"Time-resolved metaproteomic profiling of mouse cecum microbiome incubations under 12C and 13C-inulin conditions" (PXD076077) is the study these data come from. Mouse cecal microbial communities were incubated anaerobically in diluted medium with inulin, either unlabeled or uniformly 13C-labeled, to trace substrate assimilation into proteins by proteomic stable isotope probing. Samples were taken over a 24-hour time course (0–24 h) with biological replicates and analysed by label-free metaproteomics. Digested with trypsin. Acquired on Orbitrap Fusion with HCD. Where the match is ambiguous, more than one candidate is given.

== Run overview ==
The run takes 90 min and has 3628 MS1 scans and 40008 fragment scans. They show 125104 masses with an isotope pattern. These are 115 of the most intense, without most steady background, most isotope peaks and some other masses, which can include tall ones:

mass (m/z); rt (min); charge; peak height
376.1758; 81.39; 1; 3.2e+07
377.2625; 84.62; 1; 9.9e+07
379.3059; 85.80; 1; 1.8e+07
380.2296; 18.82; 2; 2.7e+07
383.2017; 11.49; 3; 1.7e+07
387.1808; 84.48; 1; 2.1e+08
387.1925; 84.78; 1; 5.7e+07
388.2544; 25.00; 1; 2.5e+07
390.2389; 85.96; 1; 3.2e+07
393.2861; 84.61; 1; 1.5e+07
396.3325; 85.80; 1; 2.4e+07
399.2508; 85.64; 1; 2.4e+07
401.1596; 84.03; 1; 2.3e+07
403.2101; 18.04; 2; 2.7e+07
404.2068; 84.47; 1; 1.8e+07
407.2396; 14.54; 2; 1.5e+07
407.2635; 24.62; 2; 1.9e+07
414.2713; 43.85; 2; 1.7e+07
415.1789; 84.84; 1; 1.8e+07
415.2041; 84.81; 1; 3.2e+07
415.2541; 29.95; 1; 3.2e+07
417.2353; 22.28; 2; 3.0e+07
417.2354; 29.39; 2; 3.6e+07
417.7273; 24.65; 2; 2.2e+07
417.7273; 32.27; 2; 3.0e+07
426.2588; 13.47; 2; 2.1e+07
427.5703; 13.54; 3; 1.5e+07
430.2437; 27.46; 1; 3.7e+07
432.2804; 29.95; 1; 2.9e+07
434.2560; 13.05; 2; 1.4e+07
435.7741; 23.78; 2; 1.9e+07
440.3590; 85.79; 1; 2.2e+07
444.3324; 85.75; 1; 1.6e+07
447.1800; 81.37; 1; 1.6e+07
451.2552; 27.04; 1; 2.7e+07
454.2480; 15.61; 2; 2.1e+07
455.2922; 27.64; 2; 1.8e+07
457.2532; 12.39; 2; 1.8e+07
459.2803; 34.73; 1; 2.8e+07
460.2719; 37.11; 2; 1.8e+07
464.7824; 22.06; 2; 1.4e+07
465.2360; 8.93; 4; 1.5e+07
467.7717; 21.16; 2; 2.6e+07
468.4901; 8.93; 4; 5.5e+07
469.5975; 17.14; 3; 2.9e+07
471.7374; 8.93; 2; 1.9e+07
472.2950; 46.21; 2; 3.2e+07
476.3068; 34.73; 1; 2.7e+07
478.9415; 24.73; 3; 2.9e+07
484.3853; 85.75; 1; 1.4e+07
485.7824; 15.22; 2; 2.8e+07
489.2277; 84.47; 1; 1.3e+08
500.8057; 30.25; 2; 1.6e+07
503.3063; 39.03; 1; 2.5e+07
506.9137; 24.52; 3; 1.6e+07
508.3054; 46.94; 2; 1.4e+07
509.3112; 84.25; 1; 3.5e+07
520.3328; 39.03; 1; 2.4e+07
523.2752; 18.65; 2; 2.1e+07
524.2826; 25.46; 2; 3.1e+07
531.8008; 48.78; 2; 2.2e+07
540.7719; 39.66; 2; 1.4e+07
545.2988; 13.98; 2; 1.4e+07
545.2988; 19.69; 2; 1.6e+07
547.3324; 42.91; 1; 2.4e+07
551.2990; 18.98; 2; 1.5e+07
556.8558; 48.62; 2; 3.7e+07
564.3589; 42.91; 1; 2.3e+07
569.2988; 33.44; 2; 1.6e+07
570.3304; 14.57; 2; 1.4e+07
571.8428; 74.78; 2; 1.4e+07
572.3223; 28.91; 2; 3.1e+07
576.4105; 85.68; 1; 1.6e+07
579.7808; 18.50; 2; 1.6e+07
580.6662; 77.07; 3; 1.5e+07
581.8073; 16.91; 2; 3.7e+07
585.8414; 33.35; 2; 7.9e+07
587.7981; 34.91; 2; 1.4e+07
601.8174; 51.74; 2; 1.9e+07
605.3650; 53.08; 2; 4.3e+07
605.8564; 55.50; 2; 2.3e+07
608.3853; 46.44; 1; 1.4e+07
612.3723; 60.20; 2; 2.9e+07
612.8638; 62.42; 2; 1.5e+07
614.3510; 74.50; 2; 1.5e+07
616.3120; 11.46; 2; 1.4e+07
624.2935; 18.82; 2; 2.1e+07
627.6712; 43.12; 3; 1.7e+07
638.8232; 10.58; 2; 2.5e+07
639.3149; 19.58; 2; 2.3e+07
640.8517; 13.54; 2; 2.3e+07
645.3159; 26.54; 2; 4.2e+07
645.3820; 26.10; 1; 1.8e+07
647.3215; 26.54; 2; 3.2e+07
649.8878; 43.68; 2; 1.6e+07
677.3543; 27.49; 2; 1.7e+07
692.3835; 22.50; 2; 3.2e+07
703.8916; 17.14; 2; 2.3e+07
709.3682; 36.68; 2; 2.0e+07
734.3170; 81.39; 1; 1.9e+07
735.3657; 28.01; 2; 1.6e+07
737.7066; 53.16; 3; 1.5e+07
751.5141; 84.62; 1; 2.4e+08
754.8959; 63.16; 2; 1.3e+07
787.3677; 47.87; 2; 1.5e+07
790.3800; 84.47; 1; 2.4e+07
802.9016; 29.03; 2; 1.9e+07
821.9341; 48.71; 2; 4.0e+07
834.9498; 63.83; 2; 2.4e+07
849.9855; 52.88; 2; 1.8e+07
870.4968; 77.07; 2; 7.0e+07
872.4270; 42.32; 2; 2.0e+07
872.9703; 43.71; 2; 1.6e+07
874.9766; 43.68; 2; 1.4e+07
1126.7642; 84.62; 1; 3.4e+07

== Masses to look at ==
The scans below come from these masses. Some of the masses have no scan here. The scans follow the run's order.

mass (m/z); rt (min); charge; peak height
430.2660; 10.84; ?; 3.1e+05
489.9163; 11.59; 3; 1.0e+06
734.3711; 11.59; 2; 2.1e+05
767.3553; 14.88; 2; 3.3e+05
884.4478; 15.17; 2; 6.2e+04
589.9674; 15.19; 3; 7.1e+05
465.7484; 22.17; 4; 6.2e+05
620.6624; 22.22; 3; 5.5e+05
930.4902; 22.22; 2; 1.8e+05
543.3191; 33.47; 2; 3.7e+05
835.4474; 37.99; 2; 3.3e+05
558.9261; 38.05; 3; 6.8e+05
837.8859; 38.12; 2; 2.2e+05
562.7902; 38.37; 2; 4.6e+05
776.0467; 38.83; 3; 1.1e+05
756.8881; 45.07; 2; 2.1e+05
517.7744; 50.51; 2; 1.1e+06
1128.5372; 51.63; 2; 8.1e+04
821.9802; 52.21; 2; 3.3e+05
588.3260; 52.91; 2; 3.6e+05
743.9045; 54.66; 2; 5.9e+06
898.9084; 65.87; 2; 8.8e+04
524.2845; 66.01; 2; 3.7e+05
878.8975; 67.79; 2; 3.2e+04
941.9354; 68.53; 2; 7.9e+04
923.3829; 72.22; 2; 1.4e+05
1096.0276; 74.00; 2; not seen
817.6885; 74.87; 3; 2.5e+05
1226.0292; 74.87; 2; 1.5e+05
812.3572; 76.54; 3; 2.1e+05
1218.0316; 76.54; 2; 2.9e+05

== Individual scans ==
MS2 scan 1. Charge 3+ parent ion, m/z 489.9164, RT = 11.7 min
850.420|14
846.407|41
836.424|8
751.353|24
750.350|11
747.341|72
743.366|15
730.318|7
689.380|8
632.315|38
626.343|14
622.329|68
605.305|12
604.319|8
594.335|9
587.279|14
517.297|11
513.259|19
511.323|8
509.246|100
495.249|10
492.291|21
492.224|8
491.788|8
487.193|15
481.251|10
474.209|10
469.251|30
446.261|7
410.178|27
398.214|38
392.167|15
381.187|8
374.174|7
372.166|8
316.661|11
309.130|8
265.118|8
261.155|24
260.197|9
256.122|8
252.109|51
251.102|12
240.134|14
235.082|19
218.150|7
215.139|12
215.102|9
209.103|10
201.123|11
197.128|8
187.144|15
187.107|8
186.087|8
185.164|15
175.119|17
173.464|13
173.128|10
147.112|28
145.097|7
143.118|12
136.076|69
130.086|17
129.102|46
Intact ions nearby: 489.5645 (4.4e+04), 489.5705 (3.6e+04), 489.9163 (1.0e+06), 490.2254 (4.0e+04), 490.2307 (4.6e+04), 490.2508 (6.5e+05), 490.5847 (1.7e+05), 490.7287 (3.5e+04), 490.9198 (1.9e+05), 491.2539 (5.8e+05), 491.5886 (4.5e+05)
Likeliest peptide: NHGTVIVDYAHNK
Estimated confidence: near certain, 99%
Competing matches: n/a
Peak labels:
129.102	y1-18
130.086	y1-17
136.076	Imm-Y
147.112	y1
173.128	internal-TV-28
187.107	internal-VD-28
201.123	internal-TV
209.103	internal-AH
215.102	internal-VD
235.082	b2-17
252.109	b2
261.155	y2
309.130	b3
316.661	y5^2
372.166	internal-YAH
374.174	y6^2
381.187	y3-17
392.167	b4-18
398.214	y3
410.178	b4
469.251	y4
481.251	a5
487.193	internal-DYAH
492.224	b5-17
509.246	b5
594.335	a6
604.319	b6-18
605.305	b6-17
622.329	b6
632.315	y5
730.318	y6-17
747.341	y6
836.424	b8
846.407	y7

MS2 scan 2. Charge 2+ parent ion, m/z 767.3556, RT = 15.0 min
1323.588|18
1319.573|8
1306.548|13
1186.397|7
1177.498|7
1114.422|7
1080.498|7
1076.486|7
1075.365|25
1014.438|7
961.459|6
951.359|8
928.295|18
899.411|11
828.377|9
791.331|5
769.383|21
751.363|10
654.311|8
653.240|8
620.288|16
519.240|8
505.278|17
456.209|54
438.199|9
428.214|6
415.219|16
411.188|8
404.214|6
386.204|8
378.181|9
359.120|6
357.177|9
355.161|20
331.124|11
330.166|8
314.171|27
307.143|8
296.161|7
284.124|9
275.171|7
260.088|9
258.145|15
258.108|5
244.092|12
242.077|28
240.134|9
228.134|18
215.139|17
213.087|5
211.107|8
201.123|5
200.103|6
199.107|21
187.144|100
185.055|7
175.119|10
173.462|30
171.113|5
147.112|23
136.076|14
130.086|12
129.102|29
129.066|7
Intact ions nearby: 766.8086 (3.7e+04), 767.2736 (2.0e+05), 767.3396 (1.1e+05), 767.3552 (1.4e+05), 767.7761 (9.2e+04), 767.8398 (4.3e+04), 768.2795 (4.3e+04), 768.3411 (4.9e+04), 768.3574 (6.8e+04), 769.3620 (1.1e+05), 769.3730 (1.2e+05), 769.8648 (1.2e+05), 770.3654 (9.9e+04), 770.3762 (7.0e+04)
Likeliest peptide: TIDQDNNLTDEQK
Estimated confidence: near certain, 99%
Competing matches: n/a
Peak labels:
129.102	y1-18
130.086	y1-17
147.112	y1
187.144	a2
215.139	b2
258.145	y2-17
275.171	y2
330.166	b3
357.177	internal-IDQ
359.120	internal-DQD
386.204	y3-18
404.214	y3
519.240	y4
620.288	y5
961.459	y8
1076.486	y9
1319.573	y11

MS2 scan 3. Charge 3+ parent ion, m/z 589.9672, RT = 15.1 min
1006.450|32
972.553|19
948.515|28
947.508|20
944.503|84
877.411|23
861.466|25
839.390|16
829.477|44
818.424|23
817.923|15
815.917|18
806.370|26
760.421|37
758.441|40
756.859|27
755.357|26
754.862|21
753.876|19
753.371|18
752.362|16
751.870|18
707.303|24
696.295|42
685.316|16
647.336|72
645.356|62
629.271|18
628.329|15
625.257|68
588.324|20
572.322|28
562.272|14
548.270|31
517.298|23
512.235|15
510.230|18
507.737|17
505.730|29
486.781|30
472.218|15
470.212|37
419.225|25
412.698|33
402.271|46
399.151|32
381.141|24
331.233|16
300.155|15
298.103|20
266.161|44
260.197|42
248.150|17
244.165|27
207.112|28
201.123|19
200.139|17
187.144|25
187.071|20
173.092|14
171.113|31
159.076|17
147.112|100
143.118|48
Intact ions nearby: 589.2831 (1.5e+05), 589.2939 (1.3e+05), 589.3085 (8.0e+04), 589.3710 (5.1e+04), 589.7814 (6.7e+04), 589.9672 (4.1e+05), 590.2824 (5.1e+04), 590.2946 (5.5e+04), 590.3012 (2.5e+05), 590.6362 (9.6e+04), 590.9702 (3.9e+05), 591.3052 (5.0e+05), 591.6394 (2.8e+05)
Likeliest peptide: HKEDDAKDAIQDAAIK
Estimated confidence: near certain, 99%
Competing matches: n/a
Peak labels:
147.112	y1
159.076	internal-DA-28
187.071	internal-DA
200.139	internal-AK
248.150	b2-18
260.197	y2
266.161	b2
300.155	internal-DAI
331.233	y3
402.271	y4
412.698	b7^2
470.212	b8^2
505.730	b9^2
510.230	b4
517.298	y5
562.272	b10^2
572.322	y11^2
625.257	b5
628.329	y6-17
645.356	y6
696.295	b6
751.870	y14^2
758.441	y7
815.917	y15^2
829.477	y8
944.503	y9

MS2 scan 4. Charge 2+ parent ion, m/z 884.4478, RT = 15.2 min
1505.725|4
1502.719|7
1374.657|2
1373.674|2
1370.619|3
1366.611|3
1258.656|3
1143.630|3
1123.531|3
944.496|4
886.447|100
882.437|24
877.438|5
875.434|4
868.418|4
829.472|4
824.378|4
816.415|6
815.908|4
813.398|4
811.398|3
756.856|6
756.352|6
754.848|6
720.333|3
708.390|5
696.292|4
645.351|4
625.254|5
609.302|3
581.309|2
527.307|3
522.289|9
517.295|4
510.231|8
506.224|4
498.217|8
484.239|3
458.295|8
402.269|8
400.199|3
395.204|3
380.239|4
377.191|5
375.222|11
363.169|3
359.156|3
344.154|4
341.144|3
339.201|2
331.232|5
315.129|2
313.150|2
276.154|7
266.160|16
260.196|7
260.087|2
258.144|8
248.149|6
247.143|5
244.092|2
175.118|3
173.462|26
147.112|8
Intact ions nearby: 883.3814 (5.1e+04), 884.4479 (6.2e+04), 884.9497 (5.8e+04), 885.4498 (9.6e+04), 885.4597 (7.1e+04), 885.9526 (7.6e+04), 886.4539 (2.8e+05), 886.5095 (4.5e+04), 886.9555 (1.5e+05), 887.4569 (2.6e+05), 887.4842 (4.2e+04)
Same neutral mass as scan 3, at another charge and at about the same time. The peaks in common include that scan's y2, y3, y4, y5, y6, y8, y9 and y15^2.
Likeliest peptide: HKEDDAKDAIQDAAIK
Estimated confidence: near certain, 99%
Competing matches: n/a
Peak labels:
147.112	y1
248.149	b2-18
260.196	y2
266.160	b2
315.129	internal-QDA
331.232	y3
377.191	b3-18
395.204	b3
402.269	y4
510.231	b4
517.295	y5
625.254	b5
645.351	y6
696.292	b6
754.848	b14^2
815.908	y15^2
816.415	y15^2+i
824.378	b7
829.472	y8
875.434	parent-18^2
944.496	y9
1123.531	b10
1143.630	y11
1258.656	y12
1366.611	b12
1373.674	y13
1502.719	y14

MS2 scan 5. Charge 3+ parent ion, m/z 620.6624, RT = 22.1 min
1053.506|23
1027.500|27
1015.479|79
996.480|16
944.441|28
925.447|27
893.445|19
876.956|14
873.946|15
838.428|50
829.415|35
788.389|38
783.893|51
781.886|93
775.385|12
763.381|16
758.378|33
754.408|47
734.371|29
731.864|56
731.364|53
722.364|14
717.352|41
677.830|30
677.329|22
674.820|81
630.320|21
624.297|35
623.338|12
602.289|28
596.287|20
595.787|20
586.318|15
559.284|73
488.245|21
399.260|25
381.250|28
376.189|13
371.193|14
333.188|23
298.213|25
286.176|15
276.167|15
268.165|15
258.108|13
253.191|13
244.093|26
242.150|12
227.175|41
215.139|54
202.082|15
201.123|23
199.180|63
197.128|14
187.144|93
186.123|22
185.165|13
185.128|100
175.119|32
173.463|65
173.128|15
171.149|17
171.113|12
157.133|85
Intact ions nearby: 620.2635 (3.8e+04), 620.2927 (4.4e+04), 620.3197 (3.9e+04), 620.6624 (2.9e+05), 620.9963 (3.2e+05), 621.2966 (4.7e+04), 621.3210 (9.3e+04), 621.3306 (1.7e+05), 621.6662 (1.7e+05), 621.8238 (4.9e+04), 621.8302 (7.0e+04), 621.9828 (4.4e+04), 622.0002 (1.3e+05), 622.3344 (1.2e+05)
Likeliest peptide: LALTLTGHGAHASAPETGR
Estimated confidence: near certain, 99%
Competing matches: n/a
Peak labels:
157.133	a2
175.119	y1
185.128	b2
187.144	internal-LT-28
197.128	internal-LT-18
215.139	internal-LT
268.165	internal-ALT-18
286.176	internal-ALT
298.213	b3
333.188	y3
381.250	b4-18
399.260	b4
559.284	y5
595.787	y12^2
596.287	y12^2+i
624.297	y13^2
630.320	y6
674.820	y14^2
717.352	y7
722.364	y15-18^2
731.364	y15^2
731.864	y15^2+i
781.886	y16^2
788.389	y8
829.415	y17-18^2
838.428	y17^2
873.946	y18^2
925.447	y9
996.480	y10
1053.506	y11

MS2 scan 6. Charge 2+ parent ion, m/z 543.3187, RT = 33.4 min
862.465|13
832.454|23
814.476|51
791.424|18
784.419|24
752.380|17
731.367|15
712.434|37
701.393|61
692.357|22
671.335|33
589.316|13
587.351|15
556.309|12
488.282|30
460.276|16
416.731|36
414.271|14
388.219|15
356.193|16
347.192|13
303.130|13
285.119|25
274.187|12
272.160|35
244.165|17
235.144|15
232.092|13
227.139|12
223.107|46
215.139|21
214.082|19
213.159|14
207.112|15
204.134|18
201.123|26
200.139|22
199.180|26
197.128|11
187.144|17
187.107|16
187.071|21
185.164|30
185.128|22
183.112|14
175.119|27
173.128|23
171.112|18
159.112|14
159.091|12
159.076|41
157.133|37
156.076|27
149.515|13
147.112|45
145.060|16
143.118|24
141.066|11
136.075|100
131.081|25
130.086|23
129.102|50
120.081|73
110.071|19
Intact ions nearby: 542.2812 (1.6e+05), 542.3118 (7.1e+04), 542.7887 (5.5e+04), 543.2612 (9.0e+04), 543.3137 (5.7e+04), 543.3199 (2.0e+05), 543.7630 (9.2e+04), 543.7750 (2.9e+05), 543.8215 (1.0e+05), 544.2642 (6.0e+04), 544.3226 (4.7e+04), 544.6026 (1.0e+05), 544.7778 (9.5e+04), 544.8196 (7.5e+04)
Likeliest peptide: SAILNVANVGK
Estimated confidence: near certain, 99%
Competing matches: n/a
Peak labels:
129.102	y1-18
130.086	y1-17
131.081	a2
141.066	b2-18
147.112	y1
159.076	b2
187.107	y2-17
204.134	y2
244.165	a3
272.160	b3
488.282	y5
587.351	y6
701.393	y7
814.476	y8
Probable co-eluting peptide: EGFYEIAEK, 2+, precursor 543.26. Ions: b2 187.071, y3 347.192, y4 460.276, y5 589.316, y6 752.380

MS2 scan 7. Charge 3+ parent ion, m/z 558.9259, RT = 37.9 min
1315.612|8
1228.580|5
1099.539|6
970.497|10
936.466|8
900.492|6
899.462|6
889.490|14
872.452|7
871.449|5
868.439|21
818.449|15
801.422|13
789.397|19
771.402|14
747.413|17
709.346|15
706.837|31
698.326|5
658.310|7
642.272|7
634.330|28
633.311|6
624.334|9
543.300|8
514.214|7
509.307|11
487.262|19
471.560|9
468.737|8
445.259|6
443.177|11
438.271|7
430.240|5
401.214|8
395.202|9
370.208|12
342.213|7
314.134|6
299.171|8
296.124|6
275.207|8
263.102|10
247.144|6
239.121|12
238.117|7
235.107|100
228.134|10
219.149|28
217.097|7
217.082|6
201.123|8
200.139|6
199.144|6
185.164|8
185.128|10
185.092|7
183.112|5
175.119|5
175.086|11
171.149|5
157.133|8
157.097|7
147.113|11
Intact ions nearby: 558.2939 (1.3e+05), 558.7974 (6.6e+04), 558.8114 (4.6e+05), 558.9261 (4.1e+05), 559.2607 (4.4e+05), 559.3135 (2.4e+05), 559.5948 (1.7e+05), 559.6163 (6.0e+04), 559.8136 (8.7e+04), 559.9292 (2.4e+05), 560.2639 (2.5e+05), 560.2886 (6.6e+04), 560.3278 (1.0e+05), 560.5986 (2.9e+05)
Likeliest peptide: DFPSEEAQFDAYKK
Estimated confidence: near certain, 99%
Competing matches: n/a
Peak labels:
147.113	y1
235.107	a2
263.102	b2
275.207	y2
296.124	internal-PSE-18
314.134	internal-PSE
438.271	y3
443.177	internal-PSEE
471.560	y12^3
509.307	y4
514.214	internal-PSEEA
624.334	y5
642.272	internal-PSEEAQ
658.310	y11^2
698.326	y12-17^2
706.837	y12^2
771.402	y6
899.462	y7
970.497	y8
1099.539	y9
1228.580	y10
1315.612	y11

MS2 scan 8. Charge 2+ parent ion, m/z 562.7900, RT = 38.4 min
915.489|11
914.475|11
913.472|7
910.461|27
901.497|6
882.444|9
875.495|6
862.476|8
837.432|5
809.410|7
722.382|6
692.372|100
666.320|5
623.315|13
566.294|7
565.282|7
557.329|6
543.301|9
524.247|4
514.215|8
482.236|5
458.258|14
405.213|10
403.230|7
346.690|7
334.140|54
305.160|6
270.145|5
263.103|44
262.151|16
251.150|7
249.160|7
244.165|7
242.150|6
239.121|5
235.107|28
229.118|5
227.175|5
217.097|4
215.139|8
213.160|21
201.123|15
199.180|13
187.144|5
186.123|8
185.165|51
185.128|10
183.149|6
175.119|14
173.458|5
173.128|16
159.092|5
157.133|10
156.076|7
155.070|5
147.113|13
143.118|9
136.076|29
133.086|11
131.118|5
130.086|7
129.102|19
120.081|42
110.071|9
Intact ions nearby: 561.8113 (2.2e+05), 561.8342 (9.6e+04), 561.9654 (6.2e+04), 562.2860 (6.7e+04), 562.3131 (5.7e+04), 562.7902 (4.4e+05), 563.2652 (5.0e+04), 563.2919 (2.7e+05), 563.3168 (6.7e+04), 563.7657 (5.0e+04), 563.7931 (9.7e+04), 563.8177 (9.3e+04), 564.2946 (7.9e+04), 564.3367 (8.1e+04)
Likeliest peptide: unidentified

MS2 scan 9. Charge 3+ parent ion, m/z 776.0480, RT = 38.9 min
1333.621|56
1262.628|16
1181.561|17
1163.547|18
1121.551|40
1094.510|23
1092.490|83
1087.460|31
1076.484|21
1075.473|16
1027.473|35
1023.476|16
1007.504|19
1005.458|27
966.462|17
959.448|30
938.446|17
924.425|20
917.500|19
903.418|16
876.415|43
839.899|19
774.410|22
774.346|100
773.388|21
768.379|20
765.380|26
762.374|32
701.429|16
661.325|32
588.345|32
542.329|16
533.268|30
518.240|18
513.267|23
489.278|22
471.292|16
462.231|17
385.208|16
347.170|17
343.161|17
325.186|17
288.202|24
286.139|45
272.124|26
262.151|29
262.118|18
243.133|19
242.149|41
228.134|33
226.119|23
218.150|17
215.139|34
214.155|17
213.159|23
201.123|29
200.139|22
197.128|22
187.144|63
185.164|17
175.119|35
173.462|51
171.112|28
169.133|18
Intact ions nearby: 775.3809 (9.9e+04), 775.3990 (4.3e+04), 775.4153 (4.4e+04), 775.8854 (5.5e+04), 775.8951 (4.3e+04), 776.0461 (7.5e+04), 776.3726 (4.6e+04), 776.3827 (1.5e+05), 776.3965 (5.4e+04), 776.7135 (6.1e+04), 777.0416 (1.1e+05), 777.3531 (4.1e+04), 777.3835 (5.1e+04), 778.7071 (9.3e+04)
Likeliest peptide: LEHTIANLDNISENTQAAESR
Estimated confidence: near certain, 99%
Competing matches: n/a
Peak labels:
175.119	y1
215.139	a2
243.133	b2
262.151	y2
272.124	internal-AAE
343.161	internal-NLD
462.231	y4
533.268	y5
661.325	y6
762.374	y7
876.415	y8
1005.458	y9
1007.504	b9
1092.490	y10
1121.551	b10

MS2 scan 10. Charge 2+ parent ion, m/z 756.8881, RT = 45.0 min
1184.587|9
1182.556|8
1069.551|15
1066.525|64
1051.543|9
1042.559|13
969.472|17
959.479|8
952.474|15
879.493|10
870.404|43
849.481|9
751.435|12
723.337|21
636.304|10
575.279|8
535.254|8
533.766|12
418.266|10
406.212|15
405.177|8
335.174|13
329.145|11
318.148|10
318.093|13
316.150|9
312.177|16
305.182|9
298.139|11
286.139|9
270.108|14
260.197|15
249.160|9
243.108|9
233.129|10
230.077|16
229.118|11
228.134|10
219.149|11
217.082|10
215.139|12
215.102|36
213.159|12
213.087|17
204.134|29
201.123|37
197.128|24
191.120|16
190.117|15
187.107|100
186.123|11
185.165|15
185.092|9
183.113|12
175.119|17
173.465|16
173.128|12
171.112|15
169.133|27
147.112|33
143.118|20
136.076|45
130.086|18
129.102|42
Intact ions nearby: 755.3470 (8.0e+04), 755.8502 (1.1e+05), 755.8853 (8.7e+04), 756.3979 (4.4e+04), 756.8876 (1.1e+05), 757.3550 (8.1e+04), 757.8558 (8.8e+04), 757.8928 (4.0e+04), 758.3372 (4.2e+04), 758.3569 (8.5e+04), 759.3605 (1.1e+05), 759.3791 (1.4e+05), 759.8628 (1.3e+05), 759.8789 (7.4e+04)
Likeliest peptide: EVPDGYAQNYLIK at M+3
Estimated confidence: very likely, 90%
Competing matches: n/a
Peak labels:
129.102	y1-18
130.086	y1-17
136.076	Imm-Y
147.112	y1
201.123	a2
229.118	b2
260.197	y2
849.481	y7
1184.587	y10

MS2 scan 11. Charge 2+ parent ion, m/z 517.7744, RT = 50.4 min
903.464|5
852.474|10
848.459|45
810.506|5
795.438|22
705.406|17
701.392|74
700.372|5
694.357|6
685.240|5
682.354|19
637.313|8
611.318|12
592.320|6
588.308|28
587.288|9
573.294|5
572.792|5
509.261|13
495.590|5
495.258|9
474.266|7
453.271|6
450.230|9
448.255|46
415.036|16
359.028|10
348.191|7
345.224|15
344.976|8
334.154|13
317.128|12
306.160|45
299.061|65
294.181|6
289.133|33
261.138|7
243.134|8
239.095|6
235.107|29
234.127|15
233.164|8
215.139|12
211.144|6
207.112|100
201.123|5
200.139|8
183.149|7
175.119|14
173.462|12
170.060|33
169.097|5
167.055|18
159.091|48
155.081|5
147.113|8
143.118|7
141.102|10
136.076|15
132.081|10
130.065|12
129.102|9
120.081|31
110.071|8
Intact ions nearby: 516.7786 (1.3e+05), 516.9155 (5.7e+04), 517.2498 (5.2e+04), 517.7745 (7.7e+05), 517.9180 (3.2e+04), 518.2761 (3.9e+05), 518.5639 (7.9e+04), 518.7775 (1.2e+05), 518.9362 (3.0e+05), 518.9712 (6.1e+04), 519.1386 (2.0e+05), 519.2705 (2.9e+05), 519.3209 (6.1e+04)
Likeliest peptide: WFLNEGIR
Estimated confidence: likely, 70%
Competing matches: WFLNEGLR [long shot, 25%]
I/L variants: identical fragment masses.
Peak labels under the best match:
120.081	Imm-F
159.091	Imm-W
175.119	y1
306.160	a2
334.154	b2
345.224	y3
474.266	y4
509.261	parent-17^2
588.308	y5
701.392	y6
848.459	y7

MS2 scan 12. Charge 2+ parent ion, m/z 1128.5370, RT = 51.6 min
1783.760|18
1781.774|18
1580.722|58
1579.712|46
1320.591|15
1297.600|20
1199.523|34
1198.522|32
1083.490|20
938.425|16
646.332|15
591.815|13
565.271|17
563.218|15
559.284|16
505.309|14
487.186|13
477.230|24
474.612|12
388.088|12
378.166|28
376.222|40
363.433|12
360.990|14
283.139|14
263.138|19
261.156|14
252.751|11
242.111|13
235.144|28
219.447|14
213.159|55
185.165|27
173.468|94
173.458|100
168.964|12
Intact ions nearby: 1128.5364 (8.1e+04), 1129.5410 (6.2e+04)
Likeliest peptide: not identified

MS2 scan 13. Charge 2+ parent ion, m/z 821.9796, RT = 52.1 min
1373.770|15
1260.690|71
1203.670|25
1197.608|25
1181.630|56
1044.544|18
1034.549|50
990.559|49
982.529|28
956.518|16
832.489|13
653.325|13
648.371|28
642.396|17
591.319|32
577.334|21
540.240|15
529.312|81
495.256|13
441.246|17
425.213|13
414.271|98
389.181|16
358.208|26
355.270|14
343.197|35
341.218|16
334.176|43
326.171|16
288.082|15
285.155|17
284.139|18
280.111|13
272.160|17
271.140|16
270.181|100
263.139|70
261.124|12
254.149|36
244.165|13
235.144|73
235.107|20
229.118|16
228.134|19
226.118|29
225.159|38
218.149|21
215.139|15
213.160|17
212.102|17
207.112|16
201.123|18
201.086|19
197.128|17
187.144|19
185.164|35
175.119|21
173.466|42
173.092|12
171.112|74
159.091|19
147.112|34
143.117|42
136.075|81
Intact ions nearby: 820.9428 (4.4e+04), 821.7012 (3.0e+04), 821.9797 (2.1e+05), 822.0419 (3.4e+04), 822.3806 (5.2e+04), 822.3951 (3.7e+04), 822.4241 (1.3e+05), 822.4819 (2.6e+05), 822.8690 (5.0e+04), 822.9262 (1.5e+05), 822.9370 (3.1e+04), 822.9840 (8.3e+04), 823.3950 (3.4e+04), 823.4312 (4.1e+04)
Likeliest peptide: VAVIGGGPGGLYAASLLK
Estimated confidence: likely, 80%
Competing matches: n/a
Peak labels:
136.075	Imm-Y
143.117	a2
147.112	y1
171.112	b2
212.102	internal-GGP
228.134	internal-IGG
254.149	internal-ASL-18
270.181	b3
272.160	internal-ASL
285.155	internal-IGGG
334.176	internal-GLY
341.218	internal-AVIG
343.197	internal-AASL
355.270	y3-18
1203.670	y13
1260.690	y14
1373.770	y15

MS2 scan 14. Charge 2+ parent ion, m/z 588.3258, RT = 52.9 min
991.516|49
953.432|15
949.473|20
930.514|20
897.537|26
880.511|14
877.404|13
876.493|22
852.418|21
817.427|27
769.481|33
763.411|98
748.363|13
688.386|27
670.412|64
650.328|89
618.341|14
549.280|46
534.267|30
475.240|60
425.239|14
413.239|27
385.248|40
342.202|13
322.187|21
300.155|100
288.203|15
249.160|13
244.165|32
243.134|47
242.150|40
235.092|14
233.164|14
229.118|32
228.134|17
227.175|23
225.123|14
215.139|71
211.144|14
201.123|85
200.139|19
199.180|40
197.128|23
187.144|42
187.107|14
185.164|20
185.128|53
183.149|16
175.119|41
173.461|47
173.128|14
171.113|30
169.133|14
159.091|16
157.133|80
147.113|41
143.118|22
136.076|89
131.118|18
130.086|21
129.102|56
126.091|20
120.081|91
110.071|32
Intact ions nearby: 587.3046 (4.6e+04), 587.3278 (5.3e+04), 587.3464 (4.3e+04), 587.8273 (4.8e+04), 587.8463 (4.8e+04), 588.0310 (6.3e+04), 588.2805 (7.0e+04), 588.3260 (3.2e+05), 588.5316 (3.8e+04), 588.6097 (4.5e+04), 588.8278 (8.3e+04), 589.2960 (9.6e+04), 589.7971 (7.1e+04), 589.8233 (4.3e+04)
Likeliest peptide: IADLKTMDLR
Estimated confidence: likely, 80%
Competing matches: n/a
Peak labels:
157.133	a2
175.119	y1
185.128	b2
288.203	y2
300.155	b3
413.239	b4
534.267	y4
763.411	y6
876.493	y7
991.516	y8

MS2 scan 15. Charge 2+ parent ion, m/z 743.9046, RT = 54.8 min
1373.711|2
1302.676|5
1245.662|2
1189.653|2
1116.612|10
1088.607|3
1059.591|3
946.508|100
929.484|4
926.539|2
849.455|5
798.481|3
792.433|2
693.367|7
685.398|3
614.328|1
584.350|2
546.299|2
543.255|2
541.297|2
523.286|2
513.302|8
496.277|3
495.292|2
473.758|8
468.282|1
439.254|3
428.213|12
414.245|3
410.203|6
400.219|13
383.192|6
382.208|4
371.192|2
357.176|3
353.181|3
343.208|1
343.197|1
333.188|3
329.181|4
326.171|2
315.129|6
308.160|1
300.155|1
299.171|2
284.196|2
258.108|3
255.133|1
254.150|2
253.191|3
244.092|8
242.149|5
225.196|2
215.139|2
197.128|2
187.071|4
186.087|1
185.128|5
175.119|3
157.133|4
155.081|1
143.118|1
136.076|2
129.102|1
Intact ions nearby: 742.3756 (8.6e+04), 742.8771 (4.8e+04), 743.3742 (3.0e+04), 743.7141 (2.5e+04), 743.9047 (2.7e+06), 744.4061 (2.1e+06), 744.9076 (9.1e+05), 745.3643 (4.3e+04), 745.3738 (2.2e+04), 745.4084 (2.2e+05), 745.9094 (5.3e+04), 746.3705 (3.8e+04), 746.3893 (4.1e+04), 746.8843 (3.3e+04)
Likeliest peptide: unknown

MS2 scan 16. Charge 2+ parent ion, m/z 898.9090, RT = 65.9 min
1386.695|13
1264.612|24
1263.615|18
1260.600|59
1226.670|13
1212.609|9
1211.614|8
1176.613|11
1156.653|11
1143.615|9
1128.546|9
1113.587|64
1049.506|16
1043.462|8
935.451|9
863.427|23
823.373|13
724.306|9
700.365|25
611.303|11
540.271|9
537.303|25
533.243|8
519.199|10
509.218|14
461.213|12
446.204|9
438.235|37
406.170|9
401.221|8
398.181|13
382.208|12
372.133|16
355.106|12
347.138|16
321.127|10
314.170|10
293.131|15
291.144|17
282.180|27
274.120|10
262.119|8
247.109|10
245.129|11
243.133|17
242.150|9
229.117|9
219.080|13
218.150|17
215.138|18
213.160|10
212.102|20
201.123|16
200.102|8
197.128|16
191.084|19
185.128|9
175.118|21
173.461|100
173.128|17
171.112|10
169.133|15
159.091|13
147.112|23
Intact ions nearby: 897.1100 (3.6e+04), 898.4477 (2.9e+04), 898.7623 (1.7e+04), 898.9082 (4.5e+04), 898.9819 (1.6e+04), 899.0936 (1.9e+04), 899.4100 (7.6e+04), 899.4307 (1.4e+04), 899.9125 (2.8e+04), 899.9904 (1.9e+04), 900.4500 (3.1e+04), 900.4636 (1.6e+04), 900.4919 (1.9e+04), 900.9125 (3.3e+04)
Likeliest peptide: SMGGGFPNWYYVGYAK
Estimated confidence: near certain, 99%
Competing matches: n/a
Peak labels:
147.112	y1
159.091	Imm-W
191.084	a2
201.123	y2-17
218.150	y2
219.080	b2
262.119	internal-GGF
372.133	b5-18
398.181	internal-PNW
438.235	y4
519.199	b6-18
537.303	y5
700.365	y6
724.306	internal-PNWYY
823.373	internal-PNWYYV
863.427	y7
1049.506	y8
1260.600	y10

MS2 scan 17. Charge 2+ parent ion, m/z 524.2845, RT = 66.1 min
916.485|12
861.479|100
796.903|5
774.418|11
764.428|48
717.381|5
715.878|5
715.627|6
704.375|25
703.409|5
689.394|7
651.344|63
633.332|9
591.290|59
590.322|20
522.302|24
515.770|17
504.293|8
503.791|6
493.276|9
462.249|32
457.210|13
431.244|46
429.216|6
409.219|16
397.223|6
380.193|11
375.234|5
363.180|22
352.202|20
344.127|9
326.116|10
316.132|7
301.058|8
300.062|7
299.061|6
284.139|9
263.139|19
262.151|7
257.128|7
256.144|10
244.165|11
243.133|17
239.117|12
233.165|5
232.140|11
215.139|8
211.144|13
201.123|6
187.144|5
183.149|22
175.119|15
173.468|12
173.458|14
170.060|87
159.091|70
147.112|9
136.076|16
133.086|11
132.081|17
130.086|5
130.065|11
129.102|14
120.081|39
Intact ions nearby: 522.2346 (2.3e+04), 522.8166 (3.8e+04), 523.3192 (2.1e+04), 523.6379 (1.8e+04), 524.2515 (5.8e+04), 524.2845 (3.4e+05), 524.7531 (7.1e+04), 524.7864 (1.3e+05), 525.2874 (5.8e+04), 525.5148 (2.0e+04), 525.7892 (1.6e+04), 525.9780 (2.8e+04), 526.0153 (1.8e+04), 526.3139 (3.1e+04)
Likeliest peptide: WPIEIFSR
Estimated confidence: likely, 80%
Competing matches: WPIELFSR [long shot, 15%]
I/L variants: identical fragment masses.
Peak labels under the best match:
120.081	Imm-F
159.091	Imm-W
175.119	y1
183.149	internal-PI-28
211.144	internal-PI
215.139	internal-IE-28
243.133	internal-IE
256.144	a2
262.151	y2
284.139	b2
397.223	b3
409.219	y3
431.244	y7^2
504.293	y4-18
515.770	parent-17^2
522.302	y4
633.332	y5-18
651.344	y5
764.428	y6
861.479	y7

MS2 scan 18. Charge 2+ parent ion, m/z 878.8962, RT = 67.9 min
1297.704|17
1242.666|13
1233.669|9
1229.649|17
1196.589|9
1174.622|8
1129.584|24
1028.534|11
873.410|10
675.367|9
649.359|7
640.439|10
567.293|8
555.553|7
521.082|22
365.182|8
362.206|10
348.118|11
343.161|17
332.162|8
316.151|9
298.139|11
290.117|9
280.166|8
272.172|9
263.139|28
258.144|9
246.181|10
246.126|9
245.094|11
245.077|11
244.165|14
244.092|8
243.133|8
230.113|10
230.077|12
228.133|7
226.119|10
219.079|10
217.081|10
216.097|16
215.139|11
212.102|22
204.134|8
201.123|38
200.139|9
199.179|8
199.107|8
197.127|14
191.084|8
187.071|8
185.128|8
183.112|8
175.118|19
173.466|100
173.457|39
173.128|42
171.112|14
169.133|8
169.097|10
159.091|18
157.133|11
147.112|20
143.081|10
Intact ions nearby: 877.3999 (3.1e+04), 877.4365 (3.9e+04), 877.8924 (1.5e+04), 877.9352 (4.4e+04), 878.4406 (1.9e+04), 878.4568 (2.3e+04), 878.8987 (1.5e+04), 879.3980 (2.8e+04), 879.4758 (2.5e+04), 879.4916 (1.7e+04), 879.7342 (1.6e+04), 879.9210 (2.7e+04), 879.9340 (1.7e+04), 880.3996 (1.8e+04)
Likeliest peptide: not identified

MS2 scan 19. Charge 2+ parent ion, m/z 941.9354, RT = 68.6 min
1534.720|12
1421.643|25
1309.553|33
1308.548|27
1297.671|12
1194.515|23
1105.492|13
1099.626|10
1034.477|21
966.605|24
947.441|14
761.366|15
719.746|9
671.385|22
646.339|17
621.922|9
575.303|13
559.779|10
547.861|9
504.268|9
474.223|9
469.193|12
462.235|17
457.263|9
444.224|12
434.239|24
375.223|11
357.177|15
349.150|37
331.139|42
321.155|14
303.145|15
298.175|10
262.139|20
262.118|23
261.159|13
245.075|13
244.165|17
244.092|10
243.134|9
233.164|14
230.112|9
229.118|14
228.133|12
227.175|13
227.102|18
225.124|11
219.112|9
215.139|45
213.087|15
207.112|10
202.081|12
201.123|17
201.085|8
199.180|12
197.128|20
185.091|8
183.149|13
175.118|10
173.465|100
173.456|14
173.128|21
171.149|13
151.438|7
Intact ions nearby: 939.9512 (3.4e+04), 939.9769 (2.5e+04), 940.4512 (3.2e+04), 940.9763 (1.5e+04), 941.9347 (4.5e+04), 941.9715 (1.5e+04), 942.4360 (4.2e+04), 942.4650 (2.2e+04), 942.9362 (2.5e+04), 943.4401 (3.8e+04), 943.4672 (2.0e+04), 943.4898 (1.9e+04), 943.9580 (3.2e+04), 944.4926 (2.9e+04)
Likeliest peptide: GGSFLLNC[Carbamidomethyl]SWDAAELDK
Estimated confidence: near certain, 99%
Competing matches: n/a
Peak labels:
202.081	b3
262.139	y2
321.155	a4
331.139	b4-18
349.150	b4
375.223	y3
434.239	a5
444.224	b5-18
462.235	b5
474.223	y8^2
504.268	y4
575.303	y5
646.339	y6
761.366	y7
947.441	y8
1034.477	y9
1194.515	y10
1308.548	b12
1309.553	b12+i
1421.643	y12
1534.720	y13

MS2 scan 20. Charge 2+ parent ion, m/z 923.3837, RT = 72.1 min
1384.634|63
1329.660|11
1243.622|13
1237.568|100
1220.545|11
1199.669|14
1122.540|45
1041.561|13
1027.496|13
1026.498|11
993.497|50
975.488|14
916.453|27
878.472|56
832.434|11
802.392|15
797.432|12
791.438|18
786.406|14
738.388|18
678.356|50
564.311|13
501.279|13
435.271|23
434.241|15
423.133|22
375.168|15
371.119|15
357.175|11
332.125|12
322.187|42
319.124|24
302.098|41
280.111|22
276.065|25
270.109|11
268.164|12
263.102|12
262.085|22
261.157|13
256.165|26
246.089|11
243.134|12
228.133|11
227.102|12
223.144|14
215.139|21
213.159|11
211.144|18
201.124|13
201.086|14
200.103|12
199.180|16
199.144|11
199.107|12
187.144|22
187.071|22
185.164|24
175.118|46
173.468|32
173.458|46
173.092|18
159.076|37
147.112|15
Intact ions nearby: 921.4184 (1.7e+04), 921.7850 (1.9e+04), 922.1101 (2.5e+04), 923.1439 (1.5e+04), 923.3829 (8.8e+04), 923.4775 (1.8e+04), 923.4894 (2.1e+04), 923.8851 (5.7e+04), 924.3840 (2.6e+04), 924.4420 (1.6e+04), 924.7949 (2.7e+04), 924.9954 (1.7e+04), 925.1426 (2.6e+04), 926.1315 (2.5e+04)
Likeliest peptide: DADC[Carbamidomethyl]FDEDSINEIFR
Estimated confidence: near certain, 99%
Competing matches: n/a
Peak labels:
159.076	a2
175.118	y1
187.071	b2
201.124	internal-SI
215.139	internal-EI-28
228.133	internal-IN
243.134	internal-EI
261.157	internal-IF
263.102	internal-FD
276.065	internal-DC[Carbamidomethyl]
302.098	b3
322.187	y2
357.175	internal-INE
423.133	internal-DC[Carbamidomethyl]F
435.271	y3
564.311	y4
678.356	y5
791.438	y6
878.472	y7
975.488	y8-18
993.497	y8
1122.540	y9
1220.545	y10-17
1237.568	y10
1384.634	y11

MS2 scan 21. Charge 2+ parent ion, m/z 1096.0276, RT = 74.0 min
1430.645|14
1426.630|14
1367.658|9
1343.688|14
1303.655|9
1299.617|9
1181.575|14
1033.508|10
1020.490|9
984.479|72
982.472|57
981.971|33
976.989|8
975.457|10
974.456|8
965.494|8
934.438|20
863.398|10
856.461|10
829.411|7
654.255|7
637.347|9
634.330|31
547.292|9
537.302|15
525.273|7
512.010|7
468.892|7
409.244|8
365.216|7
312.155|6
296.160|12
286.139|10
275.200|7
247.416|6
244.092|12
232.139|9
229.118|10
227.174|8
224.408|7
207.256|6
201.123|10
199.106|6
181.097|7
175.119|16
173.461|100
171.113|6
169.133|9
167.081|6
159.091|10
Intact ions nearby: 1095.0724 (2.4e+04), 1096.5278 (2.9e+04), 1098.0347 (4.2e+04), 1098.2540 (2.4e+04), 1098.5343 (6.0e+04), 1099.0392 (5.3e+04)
Likeliest peptide: IDPPTLQMDFVANDSPFAGR
Estimated confidence: near certain, 99%
Competing matches: n/a
Peak labels:
175.119	y1
201.123	a2
229.118	b2
232.139	y2
296.160	internal-PPT
409.244	internal-PPTL
537.302	internal-PPTLQ
547.292	y5
634.330	y6
637.347	b6
863.398	y8
934.438	y9
981.971	y18^2
982.472	y18^2+i
1033.508	y10
1426.630	y13

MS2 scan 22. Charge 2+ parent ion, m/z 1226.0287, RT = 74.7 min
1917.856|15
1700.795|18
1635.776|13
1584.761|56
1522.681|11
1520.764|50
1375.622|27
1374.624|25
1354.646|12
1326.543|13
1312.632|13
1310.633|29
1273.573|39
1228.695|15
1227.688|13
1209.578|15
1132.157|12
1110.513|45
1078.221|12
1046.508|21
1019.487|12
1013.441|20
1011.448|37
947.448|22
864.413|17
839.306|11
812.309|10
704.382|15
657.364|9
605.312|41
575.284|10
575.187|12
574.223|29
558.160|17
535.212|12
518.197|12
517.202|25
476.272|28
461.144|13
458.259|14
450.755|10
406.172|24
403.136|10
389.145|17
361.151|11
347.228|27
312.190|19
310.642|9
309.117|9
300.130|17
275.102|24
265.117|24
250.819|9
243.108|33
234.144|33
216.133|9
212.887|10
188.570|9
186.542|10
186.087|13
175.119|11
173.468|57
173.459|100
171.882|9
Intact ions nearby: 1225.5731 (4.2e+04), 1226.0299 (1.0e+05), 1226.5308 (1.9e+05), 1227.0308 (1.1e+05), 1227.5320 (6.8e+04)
Likeliest peptide: EYGGQGC[Carbamidomethyl]DPLTYVM[Oxidation]C[Carbamidomethyl]VEELSK
Estimated confidence: near certain, 99%
Competing matches: n/a
Peak labels:
186.087	internal-GQ
216.133	y2-18
234.144	y2
243.108	internal-GGQ
265.117	a2
275.102	b2-18
300.130	internal-GGQG
312.190	internal-PLT
347.228	y3
389.145	b4-18
403.136	internal-GQGC[Carbamidomethyl]
406.172	internal-YGGQ
458.259	y4-18
461.144	internal-QGC[Carbamidomethyl]D
476.272	y4
517.202	b5-18
535.212	b5
574.223	b6-18
605.312	y5
704.382	y6
864.413	y7
947.448	y8-64
1011.448	y8
1110.513	y9
1209.578	y10-64
1273.573	y10
1310.633	y11-64
1374.624	y11
1375.622	y11+i
1520.764	y13-64
1584.761	y13

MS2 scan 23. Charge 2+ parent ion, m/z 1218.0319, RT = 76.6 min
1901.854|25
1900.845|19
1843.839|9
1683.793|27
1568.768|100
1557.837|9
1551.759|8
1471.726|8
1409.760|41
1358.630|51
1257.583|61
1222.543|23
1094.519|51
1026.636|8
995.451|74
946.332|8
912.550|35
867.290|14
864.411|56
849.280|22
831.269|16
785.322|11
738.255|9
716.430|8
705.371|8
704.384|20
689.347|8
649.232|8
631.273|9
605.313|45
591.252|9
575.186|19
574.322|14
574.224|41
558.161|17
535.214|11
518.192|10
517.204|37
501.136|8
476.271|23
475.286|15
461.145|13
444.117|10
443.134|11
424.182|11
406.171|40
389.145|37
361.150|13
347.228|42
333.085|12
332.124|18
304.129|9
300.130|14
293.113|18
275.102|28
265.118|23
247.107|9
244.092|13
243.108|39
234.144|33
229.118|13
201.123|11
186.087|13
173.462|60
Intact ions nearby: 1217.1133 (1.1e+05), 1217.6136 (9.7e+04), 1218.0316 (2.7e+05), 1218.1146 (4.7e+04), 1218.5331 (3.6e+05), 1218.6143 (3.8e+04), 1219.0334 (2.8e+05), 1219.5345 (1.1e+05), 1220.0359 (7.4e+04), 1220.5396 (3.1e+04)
Against scan 22, this peptide measures about 15.99 Da lighter. The peaks in common include scan 22's b5, y2, y3, y4, y5, y6 and y7. Shifted by that mass: scan 22's y8 to 995.451, y9 to 1094.519, y10 to 1257.583, y11 to 1358.630, y13 to 1568.768.
Likeliest peptide: EYGGQGC[Carbamidomethyl]DPLTYVMC[Carbamidomethyl]VEELSK
Estimated confidence: near certain, 99%
Competing matches: n/a
Peak labels:
186.087	internal-GQ
201.123	internal-LS
229.118	internal-VE
234.144	y2
243.108	internal-GGQ
265.118	a2
275.102	b2-18
293.113	b2
300.130	internal-GGQG
332.124	b3-18
333.085	internal-GC[Carbamidomethyl]D
347.228	y3
389.145	b4-18
406.171	internal-YGGQ
461.145	internal-QGC[Carbamidomethyl]D
476.271	y4
517.204	b5-18
518.192	b5-17
535.214	b5
574.224	b6-18
574.322	internal-PLTYV
605.313	y5
704.384	y6
849.280	b8-18
864.411	y7
867.290	b8
946.332	b9-18
995.451	y8
1094.519	y9
1257.583	y10
1358.630	y11
1471.726	y12
1568.768	y13
1683.793	y14
1843.839	y15
1900.845	y16
1901.854	y16+i

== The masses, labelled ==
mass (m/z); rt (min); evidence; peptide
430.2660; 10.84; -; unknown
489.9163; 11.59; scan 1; NHGTVIVDYAHNK
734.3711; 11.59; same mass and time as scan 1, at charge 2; NHGTVIVDYAHNK
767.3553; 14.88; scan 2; TIDQDNNLTDEQK
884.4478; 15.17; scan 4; HKEDDAKDAIQDAAIK
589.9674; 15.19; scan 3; HKEDDAKDAIQDAAIK
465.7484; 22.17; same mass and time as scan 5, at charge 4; LALTLTGHGAHASAPETGR
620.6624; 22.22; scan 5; LALTLTGHGAHASAPETGR
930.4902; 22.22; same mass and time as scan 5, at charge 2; LALTLTGHGAHASAPETGR
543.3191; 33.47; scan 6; SAILNVANVGK
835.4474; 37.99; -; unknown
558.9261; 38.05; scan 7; DFPSEEAQFDAYKK
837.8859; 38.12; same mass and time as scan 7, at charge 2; DFPSEEAQFDAYKK
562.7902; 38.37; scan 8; unknown
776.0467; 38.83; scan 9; LEHTIANLDNISENTQAAESR
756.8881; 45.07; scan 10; EVPDGYAQNYLIK at M+3
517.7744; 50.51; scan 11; WFLNEGIR (I or L uncertain)
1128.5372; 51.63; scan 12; unknown
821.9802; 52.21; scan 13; VAVIGGGPGGLYAASLLK (uncertain)
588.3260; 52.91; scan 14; IADLKTMDLR (uncertain)
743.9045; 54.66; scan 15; unknown
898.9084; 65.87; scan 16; SMGGGFPNWYYVGYAK
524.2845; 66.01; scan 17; WPIEIFSR (I or L uncertain)
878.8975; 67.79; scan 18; unknown
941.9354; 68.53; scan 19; GGSFLLNC[Carbamidomethyl]SWDAAELDK
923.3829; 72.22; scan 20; DADC[Carbamidomethyl]FDEDSINEIFR
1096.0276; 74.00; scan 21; IDPPTLQMDFVANDSPFAGR
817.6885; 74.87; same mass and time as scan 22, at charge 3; EYGGQGC[Carbamidomethyl]DPLTYVM[Oxidation]C[Carbamidomethyl]VEELSK
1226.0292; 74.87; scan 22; EYGGQGC[Carbamidomethyl]DPLTYVM[Oxidation]C[Carbamidomethyl]VEELSK
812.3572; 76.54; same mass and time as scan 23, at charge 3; EYGGQGC[Carbamidomethyl]DPLTYVMC[Carbamidomethyl]VEELSK
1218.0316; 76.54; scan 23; EYGGQGC[Carbamidomethyl]DPLTYVMC[Carbamidomethyl]VEELSK